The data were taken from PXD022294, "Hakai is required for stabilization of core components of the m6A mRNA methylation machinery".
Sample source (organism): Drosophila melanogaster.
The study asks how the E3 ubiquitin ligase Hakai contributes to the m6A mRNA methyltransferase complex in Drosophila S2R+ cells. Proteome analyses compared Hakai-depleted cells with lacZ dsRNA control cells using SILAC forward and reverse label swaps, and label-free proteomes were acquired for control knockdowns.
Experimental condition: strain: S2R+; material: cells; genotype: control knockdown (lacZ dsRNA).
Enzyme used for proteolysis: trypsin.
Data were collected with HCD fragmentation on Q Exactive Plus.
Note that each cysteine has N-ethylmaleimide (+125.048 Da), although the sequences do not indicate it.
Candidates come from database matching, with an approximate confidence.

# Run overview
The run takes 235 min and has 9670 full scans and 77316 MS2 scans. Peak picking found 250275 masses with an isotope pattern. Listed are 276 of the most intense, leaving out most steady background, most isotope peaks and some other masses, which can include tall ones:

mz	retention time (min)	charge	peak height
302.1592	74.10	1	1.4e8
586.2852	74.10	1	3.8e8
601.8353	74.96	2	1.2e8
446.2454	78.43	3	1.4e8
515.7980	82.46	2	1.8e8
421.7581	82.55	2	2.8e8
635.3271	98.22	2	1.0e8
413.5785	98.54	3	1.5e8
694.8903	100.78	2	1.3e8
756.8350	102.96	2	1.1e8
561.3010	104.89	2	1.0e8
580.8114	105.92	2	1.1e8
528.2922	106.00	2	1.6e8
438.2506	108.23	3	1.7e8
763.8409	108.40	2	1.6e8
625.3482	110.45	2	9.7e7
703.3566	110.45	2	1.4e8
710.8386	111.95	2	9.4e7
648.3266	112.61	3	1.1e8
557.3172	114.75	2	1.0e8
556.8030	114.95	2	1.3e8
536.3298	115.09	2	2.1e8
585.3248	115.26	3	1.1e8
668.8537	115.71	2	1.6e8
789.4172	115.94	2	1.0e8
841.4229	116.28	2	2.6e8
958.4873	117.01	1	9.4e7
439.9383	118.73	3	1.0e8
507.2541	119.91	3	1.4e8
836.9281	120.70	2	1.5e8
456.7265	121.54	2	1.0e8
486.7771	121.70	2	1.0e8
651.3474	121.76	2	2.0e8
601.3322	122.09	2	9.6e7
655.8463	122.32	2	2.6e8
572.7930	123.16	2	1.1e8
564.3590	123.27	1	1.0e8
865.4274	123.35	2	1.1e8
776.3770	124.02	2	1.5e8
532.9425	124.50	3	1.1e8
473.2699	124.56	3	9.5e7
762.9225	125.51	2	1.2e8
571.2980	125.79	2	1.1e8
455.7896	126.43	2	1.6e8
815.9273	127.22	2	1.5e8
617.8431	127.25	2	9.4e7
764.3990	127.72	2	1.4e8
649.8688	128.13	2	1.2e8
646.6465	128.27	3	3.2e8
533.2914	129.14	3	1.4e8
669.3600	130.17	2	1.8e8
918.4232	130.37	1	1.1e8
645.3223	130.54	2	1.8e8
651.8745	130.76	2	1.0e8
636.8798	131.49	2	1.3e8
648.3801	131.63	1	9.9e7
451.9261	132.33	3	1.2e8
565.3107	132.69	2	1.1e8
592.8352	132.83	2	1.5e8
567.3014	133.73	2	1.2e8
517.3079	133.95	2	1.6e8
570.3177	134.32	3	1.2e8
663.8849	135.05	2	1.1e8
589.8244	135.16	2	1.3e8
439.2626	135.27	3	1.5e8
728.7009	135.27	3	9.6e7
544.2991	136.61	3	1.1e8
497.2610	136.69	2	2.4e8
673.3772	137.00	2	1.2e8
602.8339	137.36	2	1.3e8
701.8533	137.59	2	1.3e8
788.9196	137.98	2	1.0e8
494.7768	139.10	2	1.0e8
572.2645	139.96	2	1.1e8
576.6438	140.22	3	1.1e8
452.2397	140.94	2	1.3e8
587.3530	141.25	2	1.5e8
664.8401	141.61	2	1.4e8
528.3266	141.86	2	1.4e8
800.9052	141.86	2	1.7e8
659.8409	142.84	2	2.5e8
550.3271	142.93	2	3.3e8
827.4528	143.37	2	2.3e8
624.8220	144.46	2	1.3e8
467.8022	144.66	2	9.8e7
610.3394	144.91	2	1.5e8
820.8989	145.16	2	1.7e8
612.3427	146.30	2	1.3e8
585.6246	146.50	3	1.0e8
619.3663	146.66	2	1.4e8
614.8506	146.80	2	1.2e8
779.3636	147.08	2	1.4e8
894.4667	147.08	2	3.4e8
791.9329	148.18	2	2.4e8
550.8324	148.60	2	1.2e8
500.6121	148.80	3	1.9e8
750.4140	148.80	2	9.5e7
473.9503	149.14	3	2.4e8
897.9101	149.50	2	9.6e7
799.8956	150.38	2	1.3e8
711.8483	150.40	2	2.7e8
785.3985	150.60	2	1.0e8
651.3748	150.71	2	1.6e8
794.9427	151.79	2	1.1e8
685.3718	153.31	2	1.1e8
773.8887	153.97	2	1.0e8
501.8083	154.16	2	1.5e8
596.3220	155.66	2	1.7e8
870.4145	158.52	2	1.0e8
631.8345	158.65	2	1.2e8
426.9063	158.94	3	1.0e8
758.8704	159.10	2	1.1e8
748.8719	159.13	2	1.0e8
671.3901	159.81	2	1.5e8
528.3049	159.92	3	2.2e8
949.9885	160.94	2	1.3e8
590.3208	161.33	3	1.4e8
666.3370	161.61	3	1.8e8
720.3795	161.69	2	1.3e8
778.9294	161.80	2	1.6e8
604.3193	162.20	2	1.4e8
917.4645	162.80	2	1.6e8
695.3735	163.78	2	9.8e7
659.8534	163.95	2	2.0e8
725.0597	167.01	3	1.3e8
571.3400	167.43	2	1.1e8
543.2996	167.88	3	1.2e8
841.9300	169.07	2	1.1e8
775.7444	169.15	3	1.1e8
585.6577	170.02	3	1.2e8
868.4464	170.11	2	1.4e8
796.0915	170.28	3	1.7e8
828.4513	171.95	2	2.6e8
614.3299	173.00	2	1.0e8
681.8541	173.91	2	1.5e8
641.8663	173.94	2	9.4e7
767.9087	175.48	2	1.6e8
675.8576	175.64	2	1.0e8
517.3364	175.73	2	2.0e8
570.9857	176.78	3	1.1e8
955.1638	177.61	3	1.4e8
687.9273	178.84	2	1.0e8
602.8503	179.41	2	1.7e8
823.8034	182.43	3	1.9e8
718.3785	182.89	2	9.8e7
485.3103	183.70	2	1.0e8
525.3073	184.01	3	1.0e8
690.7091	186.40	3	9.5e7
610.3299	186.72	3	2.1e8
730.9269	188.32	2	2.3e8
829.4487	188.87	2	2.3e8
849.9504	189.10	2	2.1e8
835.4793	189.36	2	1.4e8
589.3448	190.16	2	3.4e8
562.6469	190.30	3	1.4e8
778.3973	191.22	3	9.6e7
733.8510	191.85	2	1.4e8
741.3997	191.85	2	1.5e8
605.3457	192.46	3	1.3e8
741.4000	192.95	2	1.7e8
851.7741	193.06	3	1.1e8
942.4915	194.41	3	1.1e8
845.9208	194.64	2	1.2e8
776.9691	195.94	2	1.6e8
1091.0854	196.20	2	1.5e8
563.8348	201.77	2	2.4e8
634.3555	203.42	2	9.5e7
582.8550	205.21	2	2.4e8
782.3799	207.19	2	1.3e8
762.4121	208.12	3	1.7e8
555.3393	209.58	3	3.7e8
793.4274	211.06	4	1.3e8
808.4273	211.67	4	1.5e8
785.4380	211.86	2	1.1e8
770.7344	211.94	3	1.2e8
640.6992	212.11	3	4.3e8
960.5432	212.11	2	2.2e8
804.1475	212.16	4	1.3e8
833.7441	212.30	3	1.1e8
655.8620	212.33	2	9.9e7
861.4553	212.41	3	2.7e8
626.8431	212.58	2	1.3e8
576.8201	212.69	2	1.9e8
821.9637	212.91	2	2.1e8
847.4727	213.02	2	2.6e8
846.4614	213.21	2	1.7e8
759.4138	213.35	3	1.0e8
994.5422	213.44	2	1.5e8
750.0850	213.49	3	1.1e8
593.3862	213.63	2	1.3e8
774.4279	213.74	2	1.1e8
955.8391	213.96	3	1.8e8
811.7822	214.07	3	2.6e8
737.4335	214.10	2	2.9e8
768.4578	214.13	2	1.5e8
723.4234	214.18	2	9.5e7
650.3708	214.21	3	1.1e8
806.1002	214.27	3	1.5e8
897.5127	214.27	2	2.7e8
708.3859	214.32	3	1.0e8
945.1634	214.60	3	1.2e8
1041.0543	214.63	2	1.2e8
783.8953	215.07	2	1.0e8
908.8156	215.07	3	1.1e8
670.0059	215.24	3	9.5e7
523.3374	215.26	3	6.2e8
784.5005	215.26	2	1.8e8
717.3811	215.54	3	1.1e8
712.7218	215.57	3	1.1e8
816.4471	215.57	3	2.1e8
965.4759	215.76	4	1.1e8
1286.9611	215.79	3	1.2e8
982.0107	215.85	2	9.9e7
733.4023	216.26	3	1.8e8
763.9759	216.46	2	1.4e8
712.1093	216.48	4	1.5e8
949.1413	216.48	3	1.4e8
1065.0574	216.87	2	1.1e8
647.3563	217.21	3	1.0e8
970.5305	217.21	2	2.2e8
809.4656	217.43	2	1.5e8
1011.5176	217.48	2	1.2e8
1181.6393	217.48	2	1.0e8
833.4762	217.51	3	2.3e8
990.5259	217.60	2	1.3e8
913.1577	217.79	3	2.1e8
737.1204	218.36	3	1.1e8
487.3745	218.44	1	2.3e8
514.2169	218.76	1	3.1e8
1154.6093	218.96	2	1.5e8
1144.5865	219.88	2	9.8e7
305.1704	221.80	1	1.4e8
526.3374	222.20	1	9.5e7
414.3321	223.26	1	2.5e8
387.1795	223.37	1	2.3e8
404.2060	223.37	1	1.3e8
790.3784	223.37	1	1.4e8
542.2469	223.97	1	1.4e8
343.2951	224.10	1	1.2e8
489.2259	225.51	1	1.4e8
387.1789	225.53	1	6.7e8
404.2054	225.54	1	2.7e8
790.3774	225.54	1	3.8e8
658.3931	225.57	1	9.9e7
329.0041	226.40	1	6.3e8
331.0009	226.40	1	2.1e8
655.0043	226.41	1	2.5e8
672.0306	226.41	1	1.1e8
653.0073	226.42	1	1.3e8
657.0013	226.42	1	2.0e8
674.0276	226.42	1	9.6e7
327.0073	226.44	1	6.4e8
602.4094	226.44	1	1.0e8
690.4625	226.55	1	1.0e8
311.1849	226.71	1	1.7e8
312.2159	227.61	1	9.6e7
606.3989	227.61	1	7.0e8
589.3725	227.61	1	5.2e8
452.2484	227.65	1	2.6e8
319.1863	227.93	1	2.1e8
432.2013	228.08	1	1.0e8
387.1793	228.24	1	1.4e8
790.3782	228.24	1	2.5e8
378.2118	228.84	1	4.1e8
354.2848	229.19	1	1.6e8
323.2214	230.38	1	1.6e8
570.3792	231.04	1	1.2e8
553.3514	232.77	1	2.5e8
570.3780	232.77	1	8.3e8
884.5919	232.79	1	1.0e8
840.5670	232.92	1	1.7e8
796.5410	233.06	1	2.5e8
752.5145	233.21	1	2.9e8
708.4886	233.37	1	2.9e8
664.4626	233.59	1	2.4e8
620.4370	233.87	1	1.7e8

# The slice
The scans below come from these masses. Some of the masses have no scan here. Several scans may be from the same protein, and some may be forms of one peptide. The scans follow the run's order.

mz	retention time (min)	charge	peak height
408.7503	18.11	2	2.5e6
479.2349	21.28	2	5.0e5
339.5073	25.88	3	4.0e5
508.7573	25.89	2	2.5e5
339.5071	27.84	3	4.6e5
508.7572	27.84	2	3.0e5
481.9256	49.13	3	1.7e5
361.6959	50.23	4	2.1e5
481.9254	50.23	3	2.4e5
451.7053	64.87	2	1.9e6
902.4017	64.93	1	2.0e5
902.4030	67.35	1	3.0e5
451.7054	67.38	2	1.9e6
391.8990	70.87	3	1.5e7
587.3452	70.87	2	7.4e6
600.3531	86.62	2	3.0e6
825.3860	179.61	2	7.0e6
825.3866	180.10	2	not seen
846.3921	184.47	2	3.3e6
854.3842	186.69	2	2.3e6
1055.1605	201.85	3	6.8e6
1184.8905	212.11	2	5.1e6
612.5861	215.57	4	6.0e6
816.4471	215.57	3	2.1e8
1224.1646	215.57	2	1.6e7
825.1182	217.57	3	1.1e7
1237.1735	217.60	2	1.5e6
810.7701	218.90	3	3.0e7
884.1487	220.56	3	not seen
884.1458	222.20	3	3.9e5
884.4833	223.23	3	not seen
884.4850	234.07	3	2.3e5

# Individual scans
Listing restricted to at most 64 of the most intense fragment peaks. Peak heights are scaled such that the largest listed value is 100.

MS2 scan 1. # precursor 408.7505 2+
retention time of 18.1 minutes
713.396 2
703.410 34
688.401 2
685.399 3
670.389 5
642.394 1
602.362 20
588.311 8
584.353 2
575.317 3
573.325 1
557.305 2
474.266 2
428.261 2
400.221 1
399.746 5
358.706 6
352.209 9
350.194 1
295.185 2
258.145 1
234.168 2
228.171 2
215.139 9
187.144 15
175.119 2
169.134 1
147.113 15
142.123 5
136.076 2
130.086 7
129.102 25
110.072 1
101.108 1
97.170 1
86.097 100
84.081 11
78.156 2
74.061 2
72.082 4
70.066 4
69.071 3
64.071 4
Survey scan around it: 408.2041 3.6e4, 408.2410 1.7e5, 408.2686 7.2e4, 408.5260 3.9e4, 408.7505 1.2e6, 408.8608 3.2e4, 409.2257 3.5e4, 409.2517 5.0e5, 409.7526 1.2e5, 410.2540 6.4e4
Peptide call: ITGRIEK, 75%; else LTGRIEK, 20%
The I/L forms fit the peaks equally well.
Source protein: Dodeca-satellite-binding protein 1, isoform A (Dp1, Q7KN75)
Explained peaks, assuming the first: 74.061 = imm T | 84.081 = imm K-NH3 | 86.097 = imm L/I | 101.108 = imm K | 129.102 = y1-H2O | 130.086 = y1-NH3 | 147.113 = y1 | 187.144 = a2 | 215.139 = b2 | 258.145 = y2-H2O | 352.209 = y6(2+) | 399.746 = parent-H2O(2+) | 428.261 = b4 | 584.353 = y5-H2O | 602.362 = y5 | 642.394 = a6 | 670.389 = b6 | 685.399 = y6-H2O | 703.410 = y6

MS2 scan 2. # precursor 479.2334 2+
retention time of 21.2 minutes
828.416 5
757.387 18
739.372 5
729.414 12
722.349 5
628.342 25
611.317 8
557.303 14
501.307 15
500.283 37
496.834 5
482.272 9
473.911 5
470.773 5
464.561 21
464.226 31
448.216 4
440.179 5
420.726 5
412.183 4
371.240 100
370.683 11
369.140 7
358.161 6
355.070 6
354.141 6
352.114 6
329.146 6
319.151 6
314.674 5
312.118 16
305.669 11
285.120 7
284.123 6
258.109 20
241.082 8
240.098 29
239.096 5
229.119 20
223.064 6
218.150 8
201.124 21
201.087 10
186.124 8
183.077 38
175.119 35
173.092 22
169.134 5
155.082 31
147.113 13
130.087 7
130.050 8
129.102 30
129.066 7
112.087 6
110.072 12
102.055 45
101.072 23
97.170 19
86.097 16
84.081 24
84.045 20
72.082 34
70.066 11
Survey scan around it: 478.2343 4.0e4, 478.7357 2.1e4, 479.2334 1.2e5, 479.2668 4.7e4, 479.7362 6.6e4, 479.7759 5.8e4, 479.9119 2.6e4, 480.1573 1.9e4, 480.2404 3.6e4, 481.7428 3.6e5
Peptide call: EAEQEPVR, 99%
Source protein: Dodeca-satellite-binding protein 1, isoform A (Dp1, Q7KN75)
Explained peaks: 70.066 = imm P | 72.082 = imm V | 84.045 = imm E-H2O | 101.072 = imm Q | 102.055 = a1 | 112.087 = imm R-NH3 | 173.092 = a2 | 175.119 = y1 | 183.077 = b2-H2O | 201.087 = b2 | 240.098 = int. EQ-H2O | 258.109 = int. EQ | 305.669 = y5-H2O(2+) | 312.118 = b3-H2O | 314.674 = y5(2+) | 329.146 = int. AEQ | 370.683 = y6-NH3(2+) | 371.240 = y3 | 440.179 = b4-H2O | 482.272 = y4-H2O | 500.283 = y4 | 611.317 = y5-NH3 | 628.342 = y5 | 739.372 = y6-H2O | 757.387 = y6 | 828.416 = y7

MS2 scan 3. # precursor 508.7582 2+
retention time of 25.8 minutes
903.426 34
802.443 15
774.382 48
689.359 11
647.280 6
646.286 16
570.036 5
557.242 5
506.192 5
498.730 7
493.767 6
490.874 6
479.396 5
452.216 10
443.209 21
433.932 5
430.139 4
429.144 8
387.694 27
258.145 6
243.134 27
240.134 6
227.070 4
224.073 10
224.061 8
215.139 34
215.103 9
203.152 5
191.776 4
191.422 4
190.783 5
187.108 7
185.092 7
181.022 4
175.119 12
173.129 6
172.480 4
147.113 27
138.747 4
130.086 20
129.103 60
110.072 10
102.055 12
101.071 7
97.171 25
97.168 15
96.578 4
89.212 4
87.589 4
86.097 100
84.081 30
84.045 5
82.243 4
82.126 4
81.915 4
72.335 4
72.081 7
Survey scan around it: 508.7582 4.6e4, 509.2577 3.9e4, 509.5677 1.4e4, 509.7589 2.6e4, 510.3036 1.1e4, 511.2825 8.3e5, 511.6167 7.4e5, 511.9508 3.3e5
Peptide call: IEKCEAAK, 90%
Source protein: Dodeca-satellite-binding protein 1, isoform A (Dp1, Q7KN75)
Explained peaks: 84.045 = imm E-H2O | 84.081 = imm K-NH3 | 86.097 = imm L/I | 102.055 = imm E | 129.103 = y1-H2O | 130.086 = y1-NH3 | 147.113 = y1 | 215.139 = a2 | 240.134 = int. EK-H2O | 243.134 = b2 | 258.145 = int. EK | 387.694 = y6(2+) | 429.144 = int. CEA | 443.209 = y7-H2O(2+) | 452.216 = y7(2+) | 557.242 = int. KCEA | 646.286 = y5 | 774.382 = y6 | 903.426 = y7

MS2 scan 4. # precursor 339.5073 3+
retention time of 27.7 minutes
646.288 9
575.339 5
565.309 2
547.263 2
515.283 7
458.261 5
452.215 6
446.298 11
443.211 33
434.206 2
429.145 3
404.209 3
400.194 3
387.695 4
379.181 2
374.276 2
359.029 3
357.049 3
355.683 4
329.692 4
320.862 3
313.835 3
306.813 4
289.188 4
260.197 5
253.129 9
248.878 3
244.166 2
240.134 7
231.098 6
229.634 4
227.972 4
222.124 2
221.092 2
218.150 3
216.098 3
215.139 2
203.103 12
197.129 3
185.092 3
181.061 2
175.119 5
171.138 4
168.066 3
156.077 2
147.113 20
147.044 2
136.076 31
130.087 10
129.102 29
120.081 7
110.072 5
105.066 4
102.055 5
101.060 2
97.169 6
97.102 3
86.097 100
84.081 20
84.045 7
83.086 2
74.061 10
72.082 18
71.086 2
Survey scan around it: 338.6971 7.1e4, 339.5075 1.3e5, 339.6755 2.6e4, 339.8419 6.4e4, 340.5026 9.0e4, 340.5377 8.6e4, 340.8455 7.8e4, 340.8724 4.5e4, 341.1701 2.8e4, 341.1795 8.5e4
Same neutral mass as scan 3, at another charge, but 2 min later. Shared peaks include that scan's y1, y5, y6(2+) and y7(2+).
Peptide call: IEKCEAAK, 99%
Source protein: Dodeca-satellite-binding protein 1, isoform A (Dp1, Q7KN75)
Explained peaks: 74.061 = y1(2+) | 84.045 = imm E-H2O | 84.081 = imm K-NH3 | 86.097 = imm L/I | 102.055 = imm E | 129.102 = y1-H2O | 130.087 = y1-NH3 | 147.113 = y1 | 215.139 = a2 | 218.150 = y2 | 289.188 = y3 | 379.181 = y6-NH3(2+) | 387.695 = y6(2+) | 429.145 = int. CEA | 443.211 = y7-H2O(2+) | 452.215 = y7(2+) | 646.288 = y5

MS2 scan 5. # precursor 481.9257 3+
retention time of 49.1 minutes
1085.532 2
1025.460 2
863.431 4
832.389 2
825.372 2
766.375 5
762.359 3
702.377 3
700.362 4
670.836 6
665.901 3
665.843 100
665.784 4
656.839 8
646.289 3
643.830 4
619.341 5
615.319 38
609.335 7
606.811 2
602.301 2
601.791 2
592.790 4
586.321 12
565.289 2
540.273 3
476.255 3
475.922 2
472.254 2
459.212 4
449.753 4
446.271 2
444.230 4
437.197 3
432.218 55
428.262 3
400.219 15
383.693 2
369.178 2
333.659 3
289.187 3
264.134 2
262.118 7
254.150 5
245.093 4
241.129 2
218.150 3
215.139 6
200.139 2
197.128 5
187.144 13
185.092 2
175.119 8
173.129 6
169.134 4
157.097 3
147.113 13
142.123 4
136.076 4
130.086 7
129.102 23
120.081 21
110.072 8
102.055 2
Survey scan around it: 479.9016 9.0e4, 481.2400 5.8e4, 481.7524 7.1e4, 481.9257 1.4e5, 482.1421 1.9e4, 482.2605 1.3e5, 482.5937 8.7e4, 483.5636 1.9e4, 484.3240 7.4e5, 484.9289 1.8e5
Compared with scan 3, the neutral mass is about 427.25 Da heavier. The peaks in common include that scan's y1 and y5. Moved by the same mass, divided by the ion's charge: that scan's y7(2+) to 665.843 (y11(2+) here).
Peptide call: ITGRIEKCEAAK, 99%
Source protein: Dodeca-satellite-binding protein 1, isoform A (Dp1, Q7KN75)
Explained peaks: 102.055 = imm E | 129.102 = y1-H2O | 130.086 = y1-NH3 | 147.113 = y1 | 187.144 = a2 | 197.128 = b2-H2O | 200.139 = y2-H2O | 215.139 = b2 | 218.150 = y2 | 254.150 = b3-H2O | 289.187 = y3 | 400.219 = y4-H2O | 428.262 = b4 | 444.230 = y11(3+) | 475.922 = parent-H2O(3+) | 476.255 = parent-NH3(3+) | 606.811 = y10-NH3(2+) | 615.319 = y10(2+) | 646.289 = y5 | 656.839 = y11-H2O(2+) | 665.843 = y11(2+)

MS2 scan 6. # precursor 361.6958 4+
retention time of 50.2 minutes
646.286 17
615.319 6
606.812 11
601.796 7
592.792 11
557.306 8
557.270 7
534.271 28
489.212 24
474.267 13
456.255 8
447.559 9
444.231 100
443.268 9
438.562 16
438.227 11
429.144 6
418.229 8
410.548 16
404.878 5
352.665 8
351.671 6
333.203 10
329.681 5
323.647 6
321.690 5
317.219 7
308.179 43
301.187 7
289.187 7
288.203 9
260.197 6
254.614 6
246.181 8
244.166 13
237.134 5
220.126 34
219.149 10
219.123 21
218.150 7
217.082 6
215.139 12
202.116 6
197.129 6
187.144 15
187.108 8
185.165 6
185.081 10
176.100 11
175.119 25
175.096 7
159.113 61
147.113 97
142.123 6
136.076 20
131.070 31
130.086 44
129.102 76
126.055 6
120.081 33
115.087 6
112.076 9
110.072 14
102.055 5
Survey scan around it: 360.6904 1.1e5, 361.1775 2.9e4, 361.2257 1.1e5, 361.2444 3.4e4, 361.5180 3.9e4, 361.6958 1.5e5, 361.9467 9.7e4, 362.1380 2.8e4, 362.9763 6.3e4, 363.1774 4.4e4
Same neutral mass as scan 5, in a different charge state. Shared peaks include scan 5's b2, y1, y2, y3, y5, y10(2+) and y11(3+).
Peptide call: ITGRIEKCEAAK, 99%
Source protein: Dodeca-satellite-binding protein 1, isoform A (Dp1, Q7KN75)
Explained peaks: 102.055 = imm E | 129.102 = y1-H2O | 130.086 = y1-NH3 | 147.113 = y1 | 187.144 = a2 | 197.129 = b2-H2O | 215.139 = b2 | 218.150 = y2 | 244.166 = a3 | 289.187 = y3 | 323.647 = y5(2+) | 410.548 = y10(3+) | 418.229 = y4 | 429.144 = int. CEA | 444.231 = y11(3+) | 456.255 = int. GRIE | 615.319 = y10(2+) | 646.286 = y5

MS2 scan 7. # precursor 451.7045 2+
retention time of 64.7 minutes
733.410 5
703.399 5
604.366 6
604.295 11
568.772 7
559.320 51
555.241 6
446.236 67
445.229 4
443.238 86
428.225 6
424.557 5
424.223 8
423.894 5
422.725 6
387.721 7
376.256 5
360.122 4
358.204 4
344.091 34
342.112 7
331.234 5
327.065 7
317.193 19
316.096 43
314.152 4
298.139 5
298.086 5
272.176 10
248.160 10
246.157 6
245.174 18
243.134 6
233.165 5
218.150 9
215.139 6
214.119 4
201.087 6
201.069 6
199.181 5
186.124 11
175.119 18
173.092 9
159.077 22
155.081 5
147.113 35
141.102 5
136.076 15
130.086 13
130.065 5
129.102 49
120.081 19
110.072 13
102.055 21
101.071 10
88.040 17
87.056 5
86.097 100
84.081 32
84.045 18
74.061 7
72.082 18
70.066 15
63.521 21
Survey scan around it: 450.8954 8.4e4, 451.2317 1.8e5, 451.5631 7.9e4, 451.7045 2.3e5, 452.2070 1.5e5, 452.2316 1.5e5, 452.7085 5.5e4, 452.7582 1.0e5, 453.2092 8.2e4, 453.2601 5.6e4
Peptide call: DCIEAAR, 99%
Source protein: Dodeca-satellite-binding protein 1, isoform A (Dp1, Q7KN75)
Explained peaks: 84.045 = imm E-H2O | 86.097 = imm L/I | 88.040 = a1 | 102.055 = imm E | 175.119 = y1 | 246.157 = y2 | 316.096 = a2 | 317.193 = y3 | 344.091 = b2 | 428.225 = y4-H2O | 446.236 = y4 | 559.320 = y5

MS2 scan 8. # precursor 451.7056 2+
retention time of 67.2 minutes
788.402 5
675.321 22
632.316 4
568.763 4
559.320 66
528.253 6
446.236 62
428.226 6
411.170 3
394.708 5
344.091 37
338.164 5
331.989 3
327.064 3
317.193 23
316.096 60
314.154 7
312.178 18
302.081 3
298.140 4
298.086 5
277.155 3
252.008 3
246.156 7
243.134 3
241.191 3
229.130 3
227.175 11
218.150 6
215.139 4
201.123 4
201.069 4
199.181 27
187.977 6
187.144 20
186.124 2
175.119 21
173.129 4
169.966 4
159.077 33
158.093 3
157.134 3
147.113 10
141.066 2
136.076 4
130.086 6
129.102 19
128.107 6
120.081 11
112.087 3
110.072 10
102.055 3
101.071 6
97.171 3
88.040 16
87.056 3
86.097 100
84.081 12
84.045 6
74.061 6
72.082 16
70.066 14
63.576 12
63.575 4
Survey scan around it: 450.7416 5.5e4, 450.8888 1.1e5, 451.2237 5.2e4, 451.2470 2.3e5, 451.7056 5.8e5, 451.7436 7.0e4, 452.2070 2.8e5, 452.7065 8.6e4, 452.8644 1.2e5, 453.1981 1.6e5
Same precursor as scan 7, but 3 min later. Shared peaks include that scan's b2, y1, y2, y3, y4 and y5.
Peptide call: DCIEAAR, 99%
Source protein: Dodeca-satellite-binding protein 1, isoform A (Dp1, Q7KN75)
Explained peaks: 84.045 = imm E-H2O | 86.097 = imm L/I | 88.040 = a1 | 102.055 = imm E | 112.087 = imm R-NH3 | 158.093 = y1-NH3 | 175.119 = y1 | 215.139 = int. IE-CO | 229.130 = y2-NH3 | 243.134 = int. IE | 246.156 = y2 | 316.096 = a2 | 317.193 = y3 | 344.091 = b2 | 428.226 = y4-H2O | 446.236 = y4 | 559.320 = y5

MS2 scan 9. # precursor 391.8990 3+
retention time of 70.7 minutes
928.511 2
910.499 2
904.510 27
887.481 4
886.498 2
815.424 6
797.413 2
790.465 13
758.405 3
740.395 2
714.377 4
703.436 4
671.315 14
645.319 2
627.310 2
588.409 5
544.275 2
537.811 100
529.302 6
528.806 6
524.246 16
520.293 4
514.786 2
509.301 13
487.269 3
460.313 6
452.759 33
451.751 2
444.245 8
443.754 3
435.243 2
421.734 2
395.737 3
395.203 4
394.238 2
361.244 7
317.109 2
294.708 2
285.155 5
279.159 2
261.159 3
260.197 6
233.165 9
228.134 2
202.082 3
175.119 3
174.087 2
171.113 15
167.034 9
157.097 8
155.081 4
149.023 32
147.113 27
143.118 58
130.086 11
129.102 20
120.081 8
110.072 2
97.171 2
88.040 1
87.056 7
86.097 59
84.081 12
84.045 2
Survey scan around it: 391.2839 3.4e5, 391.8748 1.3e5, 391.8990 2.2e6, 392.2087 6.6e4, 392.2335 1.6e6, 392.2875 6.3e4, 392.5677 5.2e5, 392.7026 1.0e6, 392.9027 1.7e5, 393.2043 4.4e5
Peptide call: VGINSDKVTIK, 99%
Source protein: Dodeca-satellite-binding protein 1, isoform A (Dp1, Q7KN75)
Explained peaks: 84.081 = imm K-NH3 | 86.097 = imm L/I | 87.056 = imm N | 88.040 = imm D | 129.102 = a2 | 130.086 = y1-NH3 | 143.118 = int. GI-CO | 147.113 = y1 | 157.097 = b2 | 171.113 = int. GI | 174.087 = int. NS-CO | 202.082 = int. NS | 228.134 = int. IN | 260.197 = y2 | 285.155 = int. GIN | 294.708 = y5(2+) | 317.109 = int. NSD | 361.244 = y3 | 395.737 = y7(2+) | 443.754 = y8-H2O(2+) | 444.245 = y8-NH3(2+) | 452.759 = y8(2+) | 460.313 = y4 | 509.301 = y9(2+) | 528.806 = y10-H2O(2+) | 529.302 = y10-NH3(2+) | 537.811 = y10(2+) | 588.409 = y5 | 703.436 = y6 | 714.377 = b7 | 790.465 = y7 | 886.498 = y8-H2O | 887.481 = y8-NH3 | 904.510 = y8

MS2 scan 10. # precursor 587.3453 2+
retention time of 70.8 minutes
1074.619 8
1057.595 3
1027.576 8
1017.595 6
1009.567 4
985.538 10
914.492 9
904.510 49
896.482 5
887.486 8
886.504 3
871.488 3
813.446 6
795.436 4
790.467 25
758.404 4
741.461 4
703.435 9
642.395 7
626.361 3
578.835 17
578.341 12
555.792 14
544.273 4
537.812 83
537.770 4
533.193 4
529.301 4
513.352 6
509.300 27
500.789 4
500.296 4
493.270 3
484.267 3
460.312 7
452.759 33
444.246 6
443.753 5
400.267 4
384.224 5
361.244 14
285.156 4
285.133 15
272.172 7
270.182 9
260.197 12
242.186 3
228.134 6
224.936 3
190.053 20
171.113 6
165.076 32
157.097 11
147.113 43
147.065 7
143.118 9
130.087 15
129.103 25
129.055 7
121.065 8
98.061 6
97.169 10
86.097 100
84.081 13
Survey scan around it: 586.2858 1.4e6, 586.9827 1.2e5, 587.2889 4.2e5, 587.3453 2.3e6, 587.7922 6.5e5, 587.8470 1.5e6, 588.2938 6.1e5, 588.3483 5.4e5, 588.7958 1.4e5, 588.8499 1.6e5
The same neutral mass as scan 9, in a different charge state and at about the same time. Shared peaks include scan 9's y3, y4, y6, y7, y8, y8(2+), y9(2+) and y10(2+).
Peptide call: VGINSDKVTIK, 99%
Source protein: Dodeca-satellite-binding protein 1, isoform A (Dp1, Q7KN75)
Explained peaks: 84.081 = imm K-NH3 | 86.097 = imm L/I | 129.103 = a2 | 130.087 = y1-NH3 | 143.118 = int. GI-CO | 147.113 = y1 | 157.097 = b2 | 171.113 = int. GI | 228.134 = int. IN | 242.186 = a3 | 260.197 = y2 | 270.182 = b3 | 285.156 = int. GIN | 361.244 = y3 | 384.224 = b4 | 443.753 = y8-H2O(2+) | 444.246 = y8-NH3(2+) | 452.759 = y8(2+) | 460.312 = y4 | 500.296 = y9-H2O(2+) | 500.789 = y9-NH3(2+) | 509.300 = y9(2+) | 529.301 = y10-NH3(2+) | 537.812 = y10(2+) | 578.341 = parent-H2O(2+) | 578.835 = parent-NH3(2+) | 703.435 = y6 | 790.467 = y7 | 795.436 = b8-H2O | 813.446 = b8 | 886.504 = y8-H2O | 887.486 = y8-NH3 | 896.482 = b9-H2O | 904.510 = y8 | 914.492 = b9 | 1009.567 = b10-H2O | 1017.595 = y9 | 1027.576 = b10 | 1057.595 = y10-NH3 | 1074.619 = y10

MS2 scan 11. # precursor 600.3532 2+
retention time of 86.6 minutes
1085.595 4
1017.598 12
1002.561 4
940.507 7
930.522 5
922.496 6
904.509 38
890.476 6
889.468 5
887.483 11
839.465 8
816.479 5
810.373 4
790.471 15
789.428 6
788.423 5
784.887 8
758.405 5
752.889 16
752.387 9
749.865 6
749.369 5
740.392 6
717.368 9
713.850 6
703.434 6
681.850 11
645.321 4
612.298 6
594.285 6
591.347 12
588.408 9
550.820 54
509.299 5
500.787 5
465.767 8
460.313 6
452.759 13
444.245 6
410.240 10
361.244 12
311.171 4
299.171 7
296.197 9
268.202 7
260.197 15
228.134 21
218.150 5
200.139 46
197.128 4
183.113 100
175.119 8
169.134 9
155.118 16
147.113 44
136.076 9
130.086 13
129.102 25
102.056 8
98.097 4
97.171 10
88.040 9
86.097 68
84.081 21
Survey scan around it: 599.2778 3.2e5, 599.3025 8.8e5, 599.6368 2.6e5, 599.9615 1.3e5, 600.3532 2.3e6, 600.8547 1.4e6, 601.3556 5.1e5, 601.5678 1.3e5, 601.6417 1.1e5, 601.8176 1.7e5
Peptide call: (+26)-VGINSDKVTIK, 45%; else none of these, 55%
Source protein: Dodeca-satellite-binding protein 1, isoform A (Dp1, Q7KN75), if the peptide is right
Explained peaks: 84.081 = imm K-NH3 | 86.097 = imm L/I | 88.040 = imm D | 98.097 = a1 | 129.102 = y1-H2O | 130.086 = y1-NH3 | 147.113 = y1 | 155.118 = a2 | 183.113 = b2 | 200.139 = int. IN-CO | 228.134 = int. IN | 260.197 = y2 | 268.202 = a3 | 296.197 = b3 | 361.244 = y3 | 410.240 = b4 | 444.245 = y8-NH3(2+) | 452.759 = y8(2+) | 460.313 = y4 | 500.787 = y9-NH3(2+) | 509.299 = y9(2+) | 588.408 = y5 | 591.347 = parent-H2O(2+) | 594.285 = b6-H2O | 612.298 = b6 | 703.434 = y6 | 740.392 = b7 | 790.471 = y7 | 839.465 = b8 | 887.483 = y8-NH3 | 904.509 = y8 | 922.496 = b9-H2O | 940.507 = b9 | 1017.598 = y9

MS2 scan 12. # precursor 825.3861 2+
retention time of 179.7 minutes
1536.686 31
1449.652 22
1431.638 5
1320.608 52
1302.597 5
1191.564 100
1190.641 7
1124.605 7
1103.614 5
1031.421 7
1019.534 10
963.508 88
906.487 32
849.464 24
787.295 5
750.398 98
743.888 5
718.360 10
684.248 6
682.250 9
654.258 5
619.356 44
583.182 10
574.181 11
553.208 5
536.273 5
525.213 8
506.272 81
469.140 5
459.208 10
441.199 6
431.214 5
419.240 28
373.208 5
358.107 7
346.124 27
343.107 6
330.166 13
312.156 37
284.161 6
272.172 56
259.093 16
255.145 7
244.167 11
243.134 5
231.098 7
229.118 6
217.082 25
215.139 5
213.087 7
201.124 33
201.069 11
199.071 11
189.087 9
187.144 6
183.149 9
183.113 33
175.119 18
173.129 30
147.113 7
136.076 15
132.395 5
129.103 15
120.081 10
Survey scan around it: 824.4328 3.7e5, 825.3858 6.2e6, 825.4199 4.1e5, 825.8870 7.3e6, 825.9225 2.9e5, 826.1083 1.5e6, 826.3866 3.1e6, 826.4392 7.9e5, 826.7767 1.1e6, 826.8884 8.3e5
Peptide call: ISEECGGVMISFPR, 99%
Source protein: Dodeca-satellite-binding protein 1, isoform A (Dp1, Q7KN75)
Explained peaks: 120.081 = imm F | 173.129 = a2 | 175.119 = y1 | 183.113 = b2-H2O | 189.087 = int. SE-CO | 199.071 = int. SE-H2O | 201.124 = b2 | 217.082 = int. SE | 231.098 = int. EE-CO | 255.145 = y2-NH3 | 259.093 = int. EE | 272.172 = y2 | 312.156 = b3-H2O | 330.166 = b3 | 343.107 = int. CGG | 346.124 = int. SEE | 358.107 = int. EC | 419.240 = y3 | 431.214 = a4 | 441.199 = b4-H2O | 459.208 = b4 | 506.272 = y4 | 574.181 = int. SEEC | 619.356 = y5 | 750.398 = y6 | 849.464 = y7 | 906.487 = y8 | 963.508 = y9 | 1031.421 = b9 | 1191.564 = y10 | 1302.597 = y11-H2O | 1320.608 = y11 | 1431.638 = y12-H2O | 1449.652 = y12 | 1536.686 = y13

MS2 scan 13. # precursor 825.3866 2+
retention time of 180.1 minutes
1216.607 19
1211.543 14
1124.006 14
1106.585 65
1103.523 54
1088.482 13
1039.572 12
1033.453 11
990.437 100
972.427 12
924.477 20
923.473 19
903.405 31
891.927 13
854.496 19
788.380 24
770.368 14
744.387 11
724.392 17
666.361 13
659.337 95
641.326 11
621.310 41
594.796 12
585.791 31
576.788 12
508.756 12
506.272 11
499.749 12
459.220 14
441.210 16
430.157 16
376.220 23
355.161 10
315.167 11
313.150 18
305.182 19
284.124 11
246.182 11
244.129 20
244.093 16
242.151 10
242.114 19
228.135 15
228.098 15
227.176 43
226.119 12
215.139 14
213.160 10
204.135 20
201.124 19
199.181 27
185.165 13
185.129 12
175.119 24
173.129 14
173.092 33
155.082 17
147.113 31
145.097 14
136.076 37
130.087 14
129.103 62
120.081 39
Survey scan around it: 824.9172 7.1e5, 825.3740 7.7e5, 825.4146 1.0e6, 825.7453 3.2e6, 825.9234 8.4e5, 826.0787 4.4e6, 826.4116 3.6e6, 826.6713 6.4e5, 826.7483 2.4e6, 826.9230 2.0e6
The same precursor as scan 12 and at about the same time. The peaks in common include scan 12's b2, y1 and y4.
Peptide call: ISEECGGVMISFPR, 60%; else none of these, 40%
Source protein: Dodeca-satellite-binding protein 1, isoform A (Dp1, Q7KN75), if the peptide is right
Explained peaks: 120.081 = imm F | 173.129 = a2 | 175.119 = y1 | 201.124 = b2 | 506.272 = y4
Looks chimeric with: ATSAGATALNSAATALLSDEPGEATGK/3 at m/z 825.74, with 147.113 = y1 | 173.092 = b2 | 204.135 = y2 | 305.182 = y3 | 376.220 = y4 | 459.220 = b6 | 659.337 = y7 | 744.387 = b9 | 788.380 = y8 | 903.405 = y9 | 990.437 = y10 | 1103.523 = y11 | 1216.607 = y12

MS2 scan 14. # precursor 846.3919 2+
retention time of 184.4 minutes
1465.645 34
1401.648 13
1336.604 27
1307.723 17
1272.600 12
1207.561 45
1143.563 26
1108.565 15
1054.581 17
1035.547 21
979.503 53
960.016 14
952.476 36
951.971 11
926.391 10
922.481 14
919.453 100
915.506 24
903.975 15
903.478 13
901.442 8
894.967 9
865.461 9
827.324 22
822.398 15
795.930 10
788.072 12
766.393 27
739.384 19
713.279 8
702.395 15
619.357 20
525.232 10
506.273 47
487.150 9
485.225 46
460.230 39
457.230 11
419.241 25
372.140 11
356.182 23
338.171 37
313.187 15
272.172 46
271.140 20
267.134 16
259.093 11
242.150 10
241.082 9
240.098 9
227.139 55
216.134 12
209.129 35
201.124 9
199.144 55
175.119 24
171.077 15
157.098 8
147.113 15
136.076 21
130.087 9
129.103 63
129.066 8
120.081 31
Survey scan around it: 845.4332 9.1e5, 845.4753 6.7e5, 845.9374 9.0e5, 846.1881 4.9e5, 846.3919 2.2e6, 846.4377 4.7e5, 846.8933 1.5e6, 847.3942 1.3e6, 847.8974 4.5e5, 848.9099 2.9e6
Against scan 12, this peptide measures about 42.01 Da heavier. Shared peaks include scan 12's y1, y2, y3, y4 and y5.
Peptide call: (+26)-ISEECGGVM(ox)ISFPR, 90%
Source protein: Dodeca-satellite-binding protein 1, isoform A (Dp1, Q7KN75)
Explained peaks: 120.081 = imm F | 129.103 = int. GV-CO | 157.098 = int. GV | 175.119 = y1 | 199.144 = a2 | 201.124 = int. IS | 209.129 = b2-H2O | 227.139 = b2 | 241.082 = int. EE-H2O | 259.093 = int. EE | 272.172 = y2 | 338.171 = b3-H2O | 356.182 = b3 | 419.241 = y3 | 457.230 = a4 | 485.225 = b4 | 487.150 = int. EEC | 506.273 = y4 | 619.357 = y5 | 702.395 = y6-CH4SO | 713.279 = b5 | 766.393 = y6 | 827.324 = b7 | 865.461 = y7 | 915.506 = y9-CH4SO | 922.481 = y8 | 926.391 = b8 | 979.503 = y9 | 1143.563 = y10-CH4SO | 1207.561 = y10 | 1272.600 = y11-CH4SO | 1336.604 = y11 | 1401.648 = y12-CH4SO | 1465.645 = y12

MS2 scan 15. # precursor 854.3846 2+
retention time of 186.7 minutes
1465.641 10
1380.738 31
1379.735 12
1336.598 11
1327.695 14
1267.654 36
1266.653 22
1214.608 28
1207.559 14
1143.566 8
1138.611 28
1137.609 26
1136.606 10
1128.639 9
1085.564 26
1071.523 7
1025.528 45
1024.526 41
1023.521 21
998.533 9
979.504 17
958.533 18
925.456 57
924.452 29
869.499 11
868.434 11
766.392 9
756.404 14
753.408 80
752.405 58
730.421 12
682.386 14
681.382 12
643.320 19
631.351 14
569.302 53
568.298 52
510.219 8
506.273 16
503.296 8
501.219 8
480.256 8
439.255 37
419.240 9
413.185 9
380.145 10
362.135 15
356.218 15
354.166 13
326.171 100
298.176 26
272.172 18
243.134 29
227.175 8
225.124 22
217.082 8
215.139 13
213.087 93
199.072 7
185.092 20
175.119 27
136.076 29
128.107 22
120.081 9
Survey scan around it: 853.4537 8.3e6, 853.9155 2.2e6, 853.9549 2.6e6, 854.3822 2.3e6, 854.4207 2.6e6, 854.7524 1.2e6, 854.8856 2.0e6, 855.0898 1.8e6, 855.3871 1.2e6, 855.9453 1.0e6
Against scan 14, this peptide measures about 15.99 Da heavier. The peaks in common include that scan's y2, y3, y4, y6, y9, y10, y11 and y12. Shifted by that mass: scan 14's b4 to 501.219.
Peptide call: (ac)-ISEECGGVM(ox)ISFPR, 85%; else none of these, 15%
Source protein: Dodeca-satellite-binding protein 1, isoform A (Dp1, Q7KN75)
Explained peaks: 120.081 = imm F | 128.107 = a1 | 175.119 = y1 | 215.139 = a2 | 225.124 = b2-H2O | 243.134 = b2 | 272.172 = y2 | 354.166 = b3-H2O | 419.240 = y3 | 501.219 = b4 | 506.273 = y4 | 766.392 = y6 | 979.504 = y9 | 1143.566 = y10-CH4SO | 1207.559 = y10 | 1336.598 = y11 | 1465.641 = y12

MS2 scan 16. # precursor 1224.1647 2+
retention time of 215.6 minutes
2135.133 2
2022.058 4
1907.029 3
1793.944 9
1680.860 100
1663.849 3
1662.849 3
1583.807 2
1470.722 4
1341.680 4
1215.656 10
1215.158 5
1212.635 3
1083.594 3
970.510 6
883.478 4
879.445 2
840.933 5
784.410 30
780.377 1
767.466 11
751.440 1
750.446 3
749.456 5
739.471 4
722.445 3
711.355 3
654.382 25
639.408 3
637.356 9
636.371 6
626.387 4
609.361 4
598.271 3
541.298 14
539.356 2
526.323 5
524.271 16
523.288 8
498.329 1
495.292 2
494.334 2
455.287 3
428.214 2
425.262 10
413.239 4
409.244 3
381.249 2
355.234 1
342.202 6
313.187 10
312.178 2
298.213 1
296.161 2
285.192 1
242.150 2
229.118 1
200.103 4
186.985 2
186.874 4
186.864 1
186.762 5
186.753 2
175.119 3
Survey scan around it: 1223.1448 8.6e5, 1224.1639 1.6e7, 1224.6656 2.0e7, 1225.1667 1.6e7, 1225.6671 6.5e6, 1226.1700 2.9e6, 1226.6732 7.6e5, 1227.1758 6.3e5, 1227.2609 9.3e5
Peptide call: QALLDLIPIEEELSVPFDLHR, 99%
Source protein: Dodeca-satellite-binding protein 1, isoform A (Dp1, Q7KN75)
Explained peaks: 175.119 = y1 | 200.103 = b2 | 229.118 = int. LD | 285.192 = a3 | 296.161 = b3-NH3 | 298.213 = int. ALL | 312.178 = y2 | 313.187 = b3 | 342.202 = int. LLD | 409.244 = b4-NH3 | 413.239 = int. ALLD | 425.262 = y3 | 455.287 = int. LLDL | 523.288 = b5-H2O | 524.271 = b5-NH3 | 541.298 = b5 | 598.271 = int. PIEEE | 626.387 = a6 | 636.371 = b6-H2O | 637.356 = b6-NH3 | 654.382 = b6 | 711.355 = int. PIEEEL | 739.471 = a7 | 749.456 = b7-H2O | 750.446 = b7-NH3 | 767.466 = b7 | 784.410 = y6 | 840.933 = y14(2+) | 883.478 = y7 | 970.510 = y8 | 1083.594 = y9 | 1212.635 = y10 | 1215.158 = parent-H2O(2+) | 1215.656 = parent-NH3(2+) | 1341.680 = y11 | 1470.722 = y12 | 1583.807 = y13 | 1662.849 = y14-H2O | 1663.849 = y14-H2O iso1 | 1680.860 = y14 | 1793.944 = y15 | 1907.029 = y16 | 2022.058 = y17 | 2135.133 = y18

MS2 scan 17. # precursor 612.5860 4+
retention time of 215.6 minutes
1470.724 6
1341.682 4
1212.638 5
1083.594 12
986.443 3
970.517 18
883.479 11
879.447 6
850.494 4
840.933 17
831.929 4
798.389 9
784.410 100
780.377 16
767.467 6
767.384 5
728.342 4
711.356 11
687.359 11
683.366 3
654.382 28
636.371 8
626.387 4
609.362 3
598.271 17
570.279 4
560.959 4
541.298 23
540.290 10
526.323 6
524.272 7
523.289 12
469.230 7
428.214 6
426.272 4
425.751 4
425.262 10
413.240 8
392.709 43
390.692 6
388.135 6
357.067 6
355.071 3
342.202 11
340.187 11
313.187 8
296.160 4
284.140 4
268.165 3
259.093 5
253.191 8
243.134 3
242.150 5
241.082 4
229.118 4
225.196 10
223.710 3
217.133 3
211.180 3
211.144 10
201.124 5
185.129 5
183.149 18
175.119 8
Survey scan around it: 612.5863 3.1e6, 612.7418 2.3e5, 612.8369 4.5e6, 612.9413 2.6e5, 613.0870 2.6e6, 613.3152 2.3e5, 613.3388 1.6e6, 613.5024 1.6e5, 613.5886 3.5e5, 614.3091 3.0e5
The same neutral mass as scan 16, in a different charge state and at about the same time. The peaks in common include scan 16's y6, y7, y8, y9, y10, y11, y12 and y14(2+).
Peptide call: QALLDLIPIEEELSVPFDLHR, 99%
Source protein: Dodeca-satellite-binding protein 1, isoform A (Dp1, Q7KN75)
Explained peaks: 175.119 = y1 | 183.149 = int. IP-CO | 185.129 = int. AL | 201.124 = int. LS | 211.144 = int. IP | 229.118 = int. LD | 241.082 = int. EE-H2O | 243.134 = int. IE | 259.093 = int. EE | 296.160 = b3-NH3 | 313.187 = b3 | 340.187 = int. PIE | 342.202 = int. LLD | 388.135 = int. EEE | 392.709 = y6(2+) | 413.240 = int. ALLD | 425.262 = y3 | 426.272 = b4 | 469.230 = int. PIEE | 523.289 = b5-H2O | 524.272 = b5-NH3 | 540.290 = y4 | 541.298 = b5 | 560.959 = y14(3+) | 598.271 = int. PIEEE | 626.387 = a6 | 636.371 = b6-H2O | 654.382 = b6 | 687.359 = y5 | 711.356 = int. PIEEEL | 767.384 = y6-NH3 | 767.467 = b7 | 784.410 = y6 | 831.929 = y14-H2O(2+) | 840.933 = y14(2+) | 883.479 = y7 | 970.517 = y8 | 1083.594 = y9 | 1212.638 = y10 | 1341.682 = y11 | 1470.724 = y12

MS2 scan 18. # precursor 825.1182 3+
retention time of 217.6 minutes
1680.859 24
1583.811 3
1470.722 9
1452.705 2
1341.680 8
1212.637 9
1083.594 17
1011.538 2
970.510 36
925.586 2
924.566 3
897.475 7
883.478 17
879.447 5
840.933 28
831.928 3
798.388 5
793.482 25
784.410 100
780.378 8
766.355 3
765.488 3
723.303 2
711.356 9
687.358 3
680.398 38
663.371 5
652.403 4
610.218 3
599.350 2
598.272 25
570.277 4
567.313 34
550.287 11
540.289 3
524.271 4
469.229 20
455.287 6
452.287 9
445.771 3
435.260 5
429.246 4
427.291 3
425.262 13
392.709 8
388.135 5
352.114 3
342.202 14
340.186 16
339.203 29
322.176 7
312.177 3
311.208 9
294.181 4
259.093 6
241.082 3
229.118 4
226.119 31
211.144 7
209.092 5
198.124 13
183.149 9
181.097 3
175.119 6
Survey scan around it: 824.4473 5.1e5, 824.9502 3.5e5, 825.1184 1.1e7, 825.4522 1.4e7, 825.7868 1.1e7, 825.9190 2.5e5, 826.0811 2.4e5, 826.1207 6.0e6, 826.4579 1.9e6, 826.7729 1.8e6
Relative to scan 17, this peptide measures about 26.02 Da heavier. Shared peaks include scan 17's y6(2+), y7, y8, y9, y10, y11, y12 and y14(2+). Moved by the same mass: scan 17's b3 to 339.203, b4 to 452.287, b5 to 567.313, b6 to 680.398, b7 to 793.482.
Peptide call: (+26)-QALLDLIPIEEELSVPFDLHR, 85%; else none of these, 15%
Source protein: Dodeca-satellite-binding protein 1, isoform A (Dp1, Q7KN75)
Explained peaks: 175.119 = y1 | 183.149 = int. IP-CO | 198.124 = a2 | 209.092 = b2-NH3 | 211.144 = int. IP | 226.119 = b2 | 229.118 = int. LD | 241.082 = int. EE-H2O | 259.093 = int. EE | 311.208 = a3 | 312.177 = y2 | 322.176 = b3-NH3 | 339.203 = b3 | 340.186 = int. PIE | 342.202 = int. LLD | 388.135 = int. EEE | 392.709 = y6(2+) | 425.262 = y3 | 435.260 = b4-NH3 | 452.287 = b4 | 455.287 = int. LLDL | 469.229 = int. PIEE | 540.289 = y4 | 550.287 = b5-NH3 | 567.313 = b5 | 598.272 = int. PIEEE | 652.403 = a6 | 663.371 = b6-NH3 | 680.398 = b6 | 687.358 = y5 | 711.356 = int. PIEEEL | 765.488 = a7 | 784.410 = y6 | 793.482 = b7 | 831.928 = y14-H2O(2+) | 840.933 = y14(2+) | 883.478 = y7 | 897.475 = y15(2+) | 970.510 = y8 | 1011.538 = y17(2+) | 1083.594 = y9 | 1212.637 = y10 | 1341.680 = y11 | 1452.705 = y12-H2O | 1470.722 = y12 | 1583.811 = y13 | 1680.859 = y14

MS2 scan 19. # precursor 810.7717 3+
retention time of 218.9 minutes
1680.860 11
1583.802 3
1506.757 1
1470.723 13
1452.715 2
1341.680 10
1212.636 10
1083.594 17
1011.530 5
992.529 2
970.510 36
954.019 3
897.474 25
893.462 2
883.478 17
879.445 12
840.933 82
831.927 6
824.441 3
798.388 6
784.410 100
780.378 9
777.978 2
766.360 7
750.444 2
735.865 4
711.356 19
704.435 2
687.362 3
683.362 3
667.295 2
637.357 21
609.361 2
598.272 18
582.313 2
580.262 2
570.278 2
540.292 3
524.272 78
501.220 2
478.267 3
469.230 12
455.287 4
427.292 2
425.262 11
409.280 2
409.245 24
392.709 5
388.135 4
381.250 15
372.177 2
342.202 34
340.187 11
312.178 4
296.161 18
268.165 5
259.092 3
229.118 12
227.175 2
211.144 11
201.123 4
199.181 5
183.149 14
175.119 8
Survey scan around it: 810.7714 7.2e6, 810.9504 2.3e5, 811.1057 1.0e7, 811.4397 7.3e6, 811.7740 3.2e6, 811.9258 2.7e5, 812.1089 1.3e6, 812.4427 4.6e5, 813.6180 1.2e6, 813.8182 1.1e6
Compared with scan 16, the neutral mass is about 17.02 Da lighter. Shared peaks include scan 16's y8, y9, y10, y11, y12, y13, y14 and y14(2+). Moved by the same mass: scan 16's b3 to 296.161, b5 to 524.272, b6 to 637.357, b7 to 750.444.
Peptide call: (pyro)-QALLDLIPIEEELSVPFDLHR, 99%
Source protein: Dodeca-satellite-binding protein 1, isoform A (Dp1, Q7KN75)
Explained peaks: 175.119 = y1 | 183.149 = int. IP-CO | 199.181 = int. LL-CO | 201.123 = int. LS | 211.144 = int. IP | 227.175 = int. LL | 229.118 = int. LD | 259.092 = int. EE | 268.165 = a3 | 296.161 = b3 | 312.178 = y2 | 340.187 = int. PIE | 342.202 = int. LLD | 372.177 = int. IEE | 381.250 = a4 | 388.135 = int. EEE | 392.709 = y6(2+) | 409.245 = b4 | 425.262 = y3 | 455.287 = int. LLDL | 469.230 = int. PIEE | 501.220 = int. IEEE | 524.272 = b5 | 540.292 = y4 | 598.272 = int. PIEEE | 609.361 = a6 | 637.357 = b6 | 687.362 = y5 | 711.356 = int. PIEEEL | 735.865 = y12(2+) | 750.444 = b7 | 784.410 = y6 | 831.927 = y14-H2O(2+) | 840.933 = y14(2+) | 883.478 = y7 | 897.474 = y15(2+) | 954.019 = y16(2+) | 970.510 = y8 | 1011.530 = y17(2+) | 1083.594 = y9 | 1212.636 = y10 | 1341.680 = y11 | 1452.715 = y12-H2O | 1470.723 = y12 | 1583.802 = y13 | 1680.860 = y14

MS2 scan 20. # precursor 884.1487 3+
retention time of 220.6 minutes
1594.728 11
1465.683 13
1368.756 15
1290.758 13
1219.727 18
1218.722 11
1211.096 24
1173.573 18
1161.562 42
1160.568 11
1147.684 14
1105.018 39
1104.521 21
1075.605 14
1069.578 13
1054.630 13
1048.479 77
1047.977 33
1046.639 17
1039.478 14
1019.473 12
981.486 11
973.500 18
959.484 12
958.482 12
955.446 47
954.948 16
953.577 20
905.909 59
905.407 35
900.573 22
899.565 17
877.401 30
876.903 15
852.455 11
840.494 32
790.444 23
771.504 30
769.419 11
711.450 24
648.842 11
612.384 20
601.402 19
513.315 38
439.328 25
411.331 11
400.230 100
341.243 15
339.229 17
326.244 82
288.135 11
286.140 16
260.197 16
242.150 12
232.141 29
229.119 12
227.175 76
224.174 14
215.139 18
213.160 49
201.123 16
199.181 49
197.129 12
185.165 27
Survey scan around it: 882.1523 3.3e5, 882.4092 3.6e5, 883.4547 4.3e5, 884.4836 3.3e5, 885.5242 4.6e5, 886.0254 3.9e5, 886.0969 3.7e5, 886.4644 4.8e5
Peptide call: QRIEEIVADLEAQTTIEVVIPQR, 90%
Source protein: Dodeca-satellite-binding protein 1, isoform A (Dp1, Q7KN75)
Explained peaks: 400.230 = y3 | 513.315 = y4 | 612.384 = y5 | 648.842 = b11(2+) | 711.450 = y6 | 769.419 = b6 | 790.444 = y14-NH3(2+) | 840.494 = y7 | 953.577 = y8 | 1054.630 = y9 | 1069.578 = b19(2+)

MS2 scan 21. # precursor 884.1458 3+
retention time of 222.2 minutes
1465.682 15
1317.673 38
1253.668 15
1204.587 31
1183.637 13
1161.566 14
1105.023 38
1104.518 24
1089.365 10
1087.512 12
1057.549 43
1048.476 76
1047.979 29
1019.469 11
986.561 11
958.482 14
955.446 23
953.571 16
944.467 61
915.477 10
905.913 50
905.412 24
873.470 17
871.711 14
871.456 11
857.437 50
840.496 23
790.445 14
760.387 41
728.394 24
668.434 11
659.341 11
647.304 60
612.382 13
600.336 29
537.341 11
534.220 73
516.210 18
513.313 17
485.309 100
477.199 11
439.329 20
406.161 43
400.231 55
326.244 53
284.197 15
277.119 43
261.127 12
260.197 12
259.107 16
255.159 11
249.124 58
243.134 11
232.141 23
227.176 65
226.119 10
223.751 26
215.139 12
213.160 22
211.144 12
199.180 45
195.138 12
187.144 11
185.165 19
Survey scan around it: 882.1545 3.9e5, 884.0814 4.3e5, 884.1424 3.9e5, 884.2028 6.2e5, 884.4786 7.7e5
Same precursor as scan 20, but 2 min later. Shared peaks include scan 20's y3, y4, y5, y7 and y8.
Peptide call: QRIEEIVADLEAQTTIEVVIPQR, 60%; else none of these, 40%
Source protein: Dodeca-satellite-binding protein 1, isoform A (Dp1, Q7KN75), if the peptide is right
Explained peaks: 400.231 = y3 | 513.313 = y4 | 612.382 = y5 | 790.445 = y14-NH3(2+) | 840.496 = y7 | 953.571 = y8 | 1183.637 = y21(2+)

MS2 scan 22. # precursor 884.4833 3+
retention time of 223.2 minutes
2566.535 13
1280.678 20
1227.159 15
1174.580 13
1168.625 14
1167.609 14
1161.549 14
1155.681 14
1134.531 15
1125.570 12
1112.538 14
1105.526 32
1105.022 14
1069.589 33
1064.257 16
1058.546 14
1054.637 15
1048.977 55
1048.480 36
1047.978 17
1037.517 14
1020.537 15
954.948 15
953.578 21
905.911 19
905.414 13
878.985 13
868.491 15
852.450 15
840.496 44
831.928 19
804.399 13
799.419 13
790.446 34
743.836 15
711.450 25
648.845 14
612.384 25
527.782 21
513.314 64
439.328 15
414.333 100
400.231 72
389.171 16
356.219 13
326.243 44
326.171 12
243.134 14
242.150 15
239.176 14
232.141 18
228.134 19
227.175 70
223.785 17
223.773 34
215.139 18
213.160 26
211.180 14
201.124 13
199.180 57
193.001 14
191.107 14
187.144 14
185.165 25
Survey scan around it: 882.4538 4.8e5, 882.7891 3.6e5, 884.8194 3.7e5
Peptide call: QRIEEIVADLEAQTTIEVVIPQR at M+1, 75%; else QRIEEIVADLEAQ(deam)TTIEVVIPQR, 20%
Deamidation and a 13C precursor both add about 1 Da.
Source protein: Dodeca-satellite-binding protein 1, isoform A (Dp1, Q7KN75)
Explained peaks, assuming the first: 400.231 = y3 | 513.314 = y4 | 527.782 = b9(2+) | 612.384 = y5 | 648.845 = b11(2+) | 711.450 = y6 | 790.446 = y14-NH3(2+) | 840.496 = y7 | 868.491 = b7 | 953.578 = y8 | 1037.517 = b9-NH3 | 1054.637 = y9 | 1069.589 = b19(2+) | 1155.681 = y10

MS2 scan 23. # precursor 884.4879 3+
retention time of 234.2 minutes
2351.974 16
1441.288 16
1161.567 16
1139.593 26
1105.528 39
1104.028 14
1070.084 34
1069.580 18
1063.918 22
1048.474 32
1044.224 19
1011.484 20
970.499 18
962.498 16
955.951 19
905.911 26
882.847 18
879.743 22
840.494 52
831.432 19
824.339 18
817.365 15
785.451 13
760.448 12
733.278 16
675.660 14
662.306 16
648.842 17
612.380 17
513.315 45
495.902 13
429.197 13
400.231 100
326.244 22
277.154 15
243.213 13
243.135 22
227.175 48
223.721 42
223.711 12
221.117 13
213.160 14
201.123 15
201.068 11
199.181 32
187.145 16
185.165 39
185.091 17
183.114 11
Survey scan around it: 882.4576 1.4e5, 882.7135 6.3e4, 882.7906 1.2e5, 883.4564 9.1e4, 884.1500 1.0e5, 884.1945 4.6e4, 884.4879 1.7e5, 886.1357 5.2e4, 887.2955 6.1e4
Peptide call: QRIEEIVADLEAQTTIEVVIPQR at M+1, 90%
Source protein: Dodeca-satellite-binding protein 1, isoform A (Dp1, Q7KN75)
Explained peaks: 400.231 = y3 | 429.197 = int. ADLE | 513.315 = y4 | 612.380 = y5 | 648.842 = b11(2+) | 840.494 = y7 | 970.499 = b17(2+) | 1069.580 = b19(2+) | 1070.084 = b19(2+) iso1

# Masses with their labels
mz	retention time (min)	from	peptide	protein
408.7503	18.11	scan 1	ITGRIEK (I or L uncertain)	Dp1
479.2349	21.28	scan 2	EAEQEPVR	Dp1
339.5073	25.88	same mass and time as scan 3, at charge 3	IEKCEAAK	Dp1
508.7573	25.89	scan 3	IEKCEAAK	Dp1
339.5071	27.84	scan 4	IEKCEAAK	Dp1
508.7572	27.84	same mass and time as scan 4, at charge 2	IEKCEAAK	Dp1
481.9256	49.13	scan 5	ITGRIEKCEAAK	Dp1
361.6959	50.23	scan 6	ITGRIEKCEAAK	Dp1
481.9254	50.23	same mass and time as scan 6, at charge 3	ITGRIEKCEAAK	Dp1
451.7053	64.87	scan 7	DCIEAAR	Dp1
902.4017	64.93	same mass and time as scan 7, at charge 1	DCIEAAR	Dp1
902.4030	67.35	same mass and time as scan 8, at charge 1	DCIEAAR	Dp1
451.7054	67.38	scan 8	DCIEAAR	Dp1
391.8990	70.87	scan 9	VGINSDKVTIK	Dp1
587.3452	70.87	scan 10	VGINSDKVTIK	Dp1
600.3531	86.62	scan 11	(+26)-VGINSDKVTIK (only a guess)	Dp1, if the peptide is right
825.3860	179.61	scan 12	ISEECGGVMISFPR	Dp1
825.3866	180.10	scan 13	ISEECGGVMISFPR (uncertain)	Dp1, if the peptide is right
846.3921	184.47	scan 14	(+26)-ISEECGGVM(ox)ISFPR	Dp1
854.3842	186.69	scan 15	(ac)-ISEECGGVM(ox)ISFPR	Dp1
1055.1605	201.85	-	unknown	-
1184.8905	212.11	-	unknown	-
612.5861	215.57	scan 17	QALLDLIPIEEELSVPFDLHR	Dp1
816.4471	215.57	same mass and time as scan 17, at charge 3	QALLDLIPIEEELSVPFDLHR	Dp1
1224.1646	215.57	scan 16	QALLDLIPIEEELSVPFDLHR	Dp1
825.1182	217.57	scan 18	(+26)-QALLDLIPIEEELSVPFDLHR	Dp1
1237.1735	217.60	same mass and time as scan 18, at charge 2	(+26)-QALLDLIPIEEELSVPFDLHR	Dp1
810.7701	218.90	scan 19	(pyro)-QALLDLIPIEEELSVPFDLHR	Dp1
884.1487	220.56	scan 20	QRIEEIVADLEAQTTIEVVIPQR	Dp1
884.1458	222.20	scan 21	QRIEEIVADLEAQTTIEVVIPQR (uncertain)	Dp1, if the peptide is right
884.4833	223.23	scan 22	QRIEEIVADLEAQTTIEVVIPQR at M+1 (uncertain)	Dp1
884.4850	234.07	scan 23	QRIEEIVADLEAQTTIEVVIPQR at M+1	Dp1

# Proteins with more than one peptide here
- Scans 1, 2, 3, 4, 5, 6, 7, 8, 9, 10, 12, 14, 15, 16, 17, 18, 19, 20, 22 and 23: 9 peptides of Dodeca-satellite-binding protein 1, isoform A (Dp1, Q7KN75). These scans cover residues 841-865, 869-898, 960-967 and 974-1006 of its 1301 residues. Scans 11, 13 and 21 may belong here too.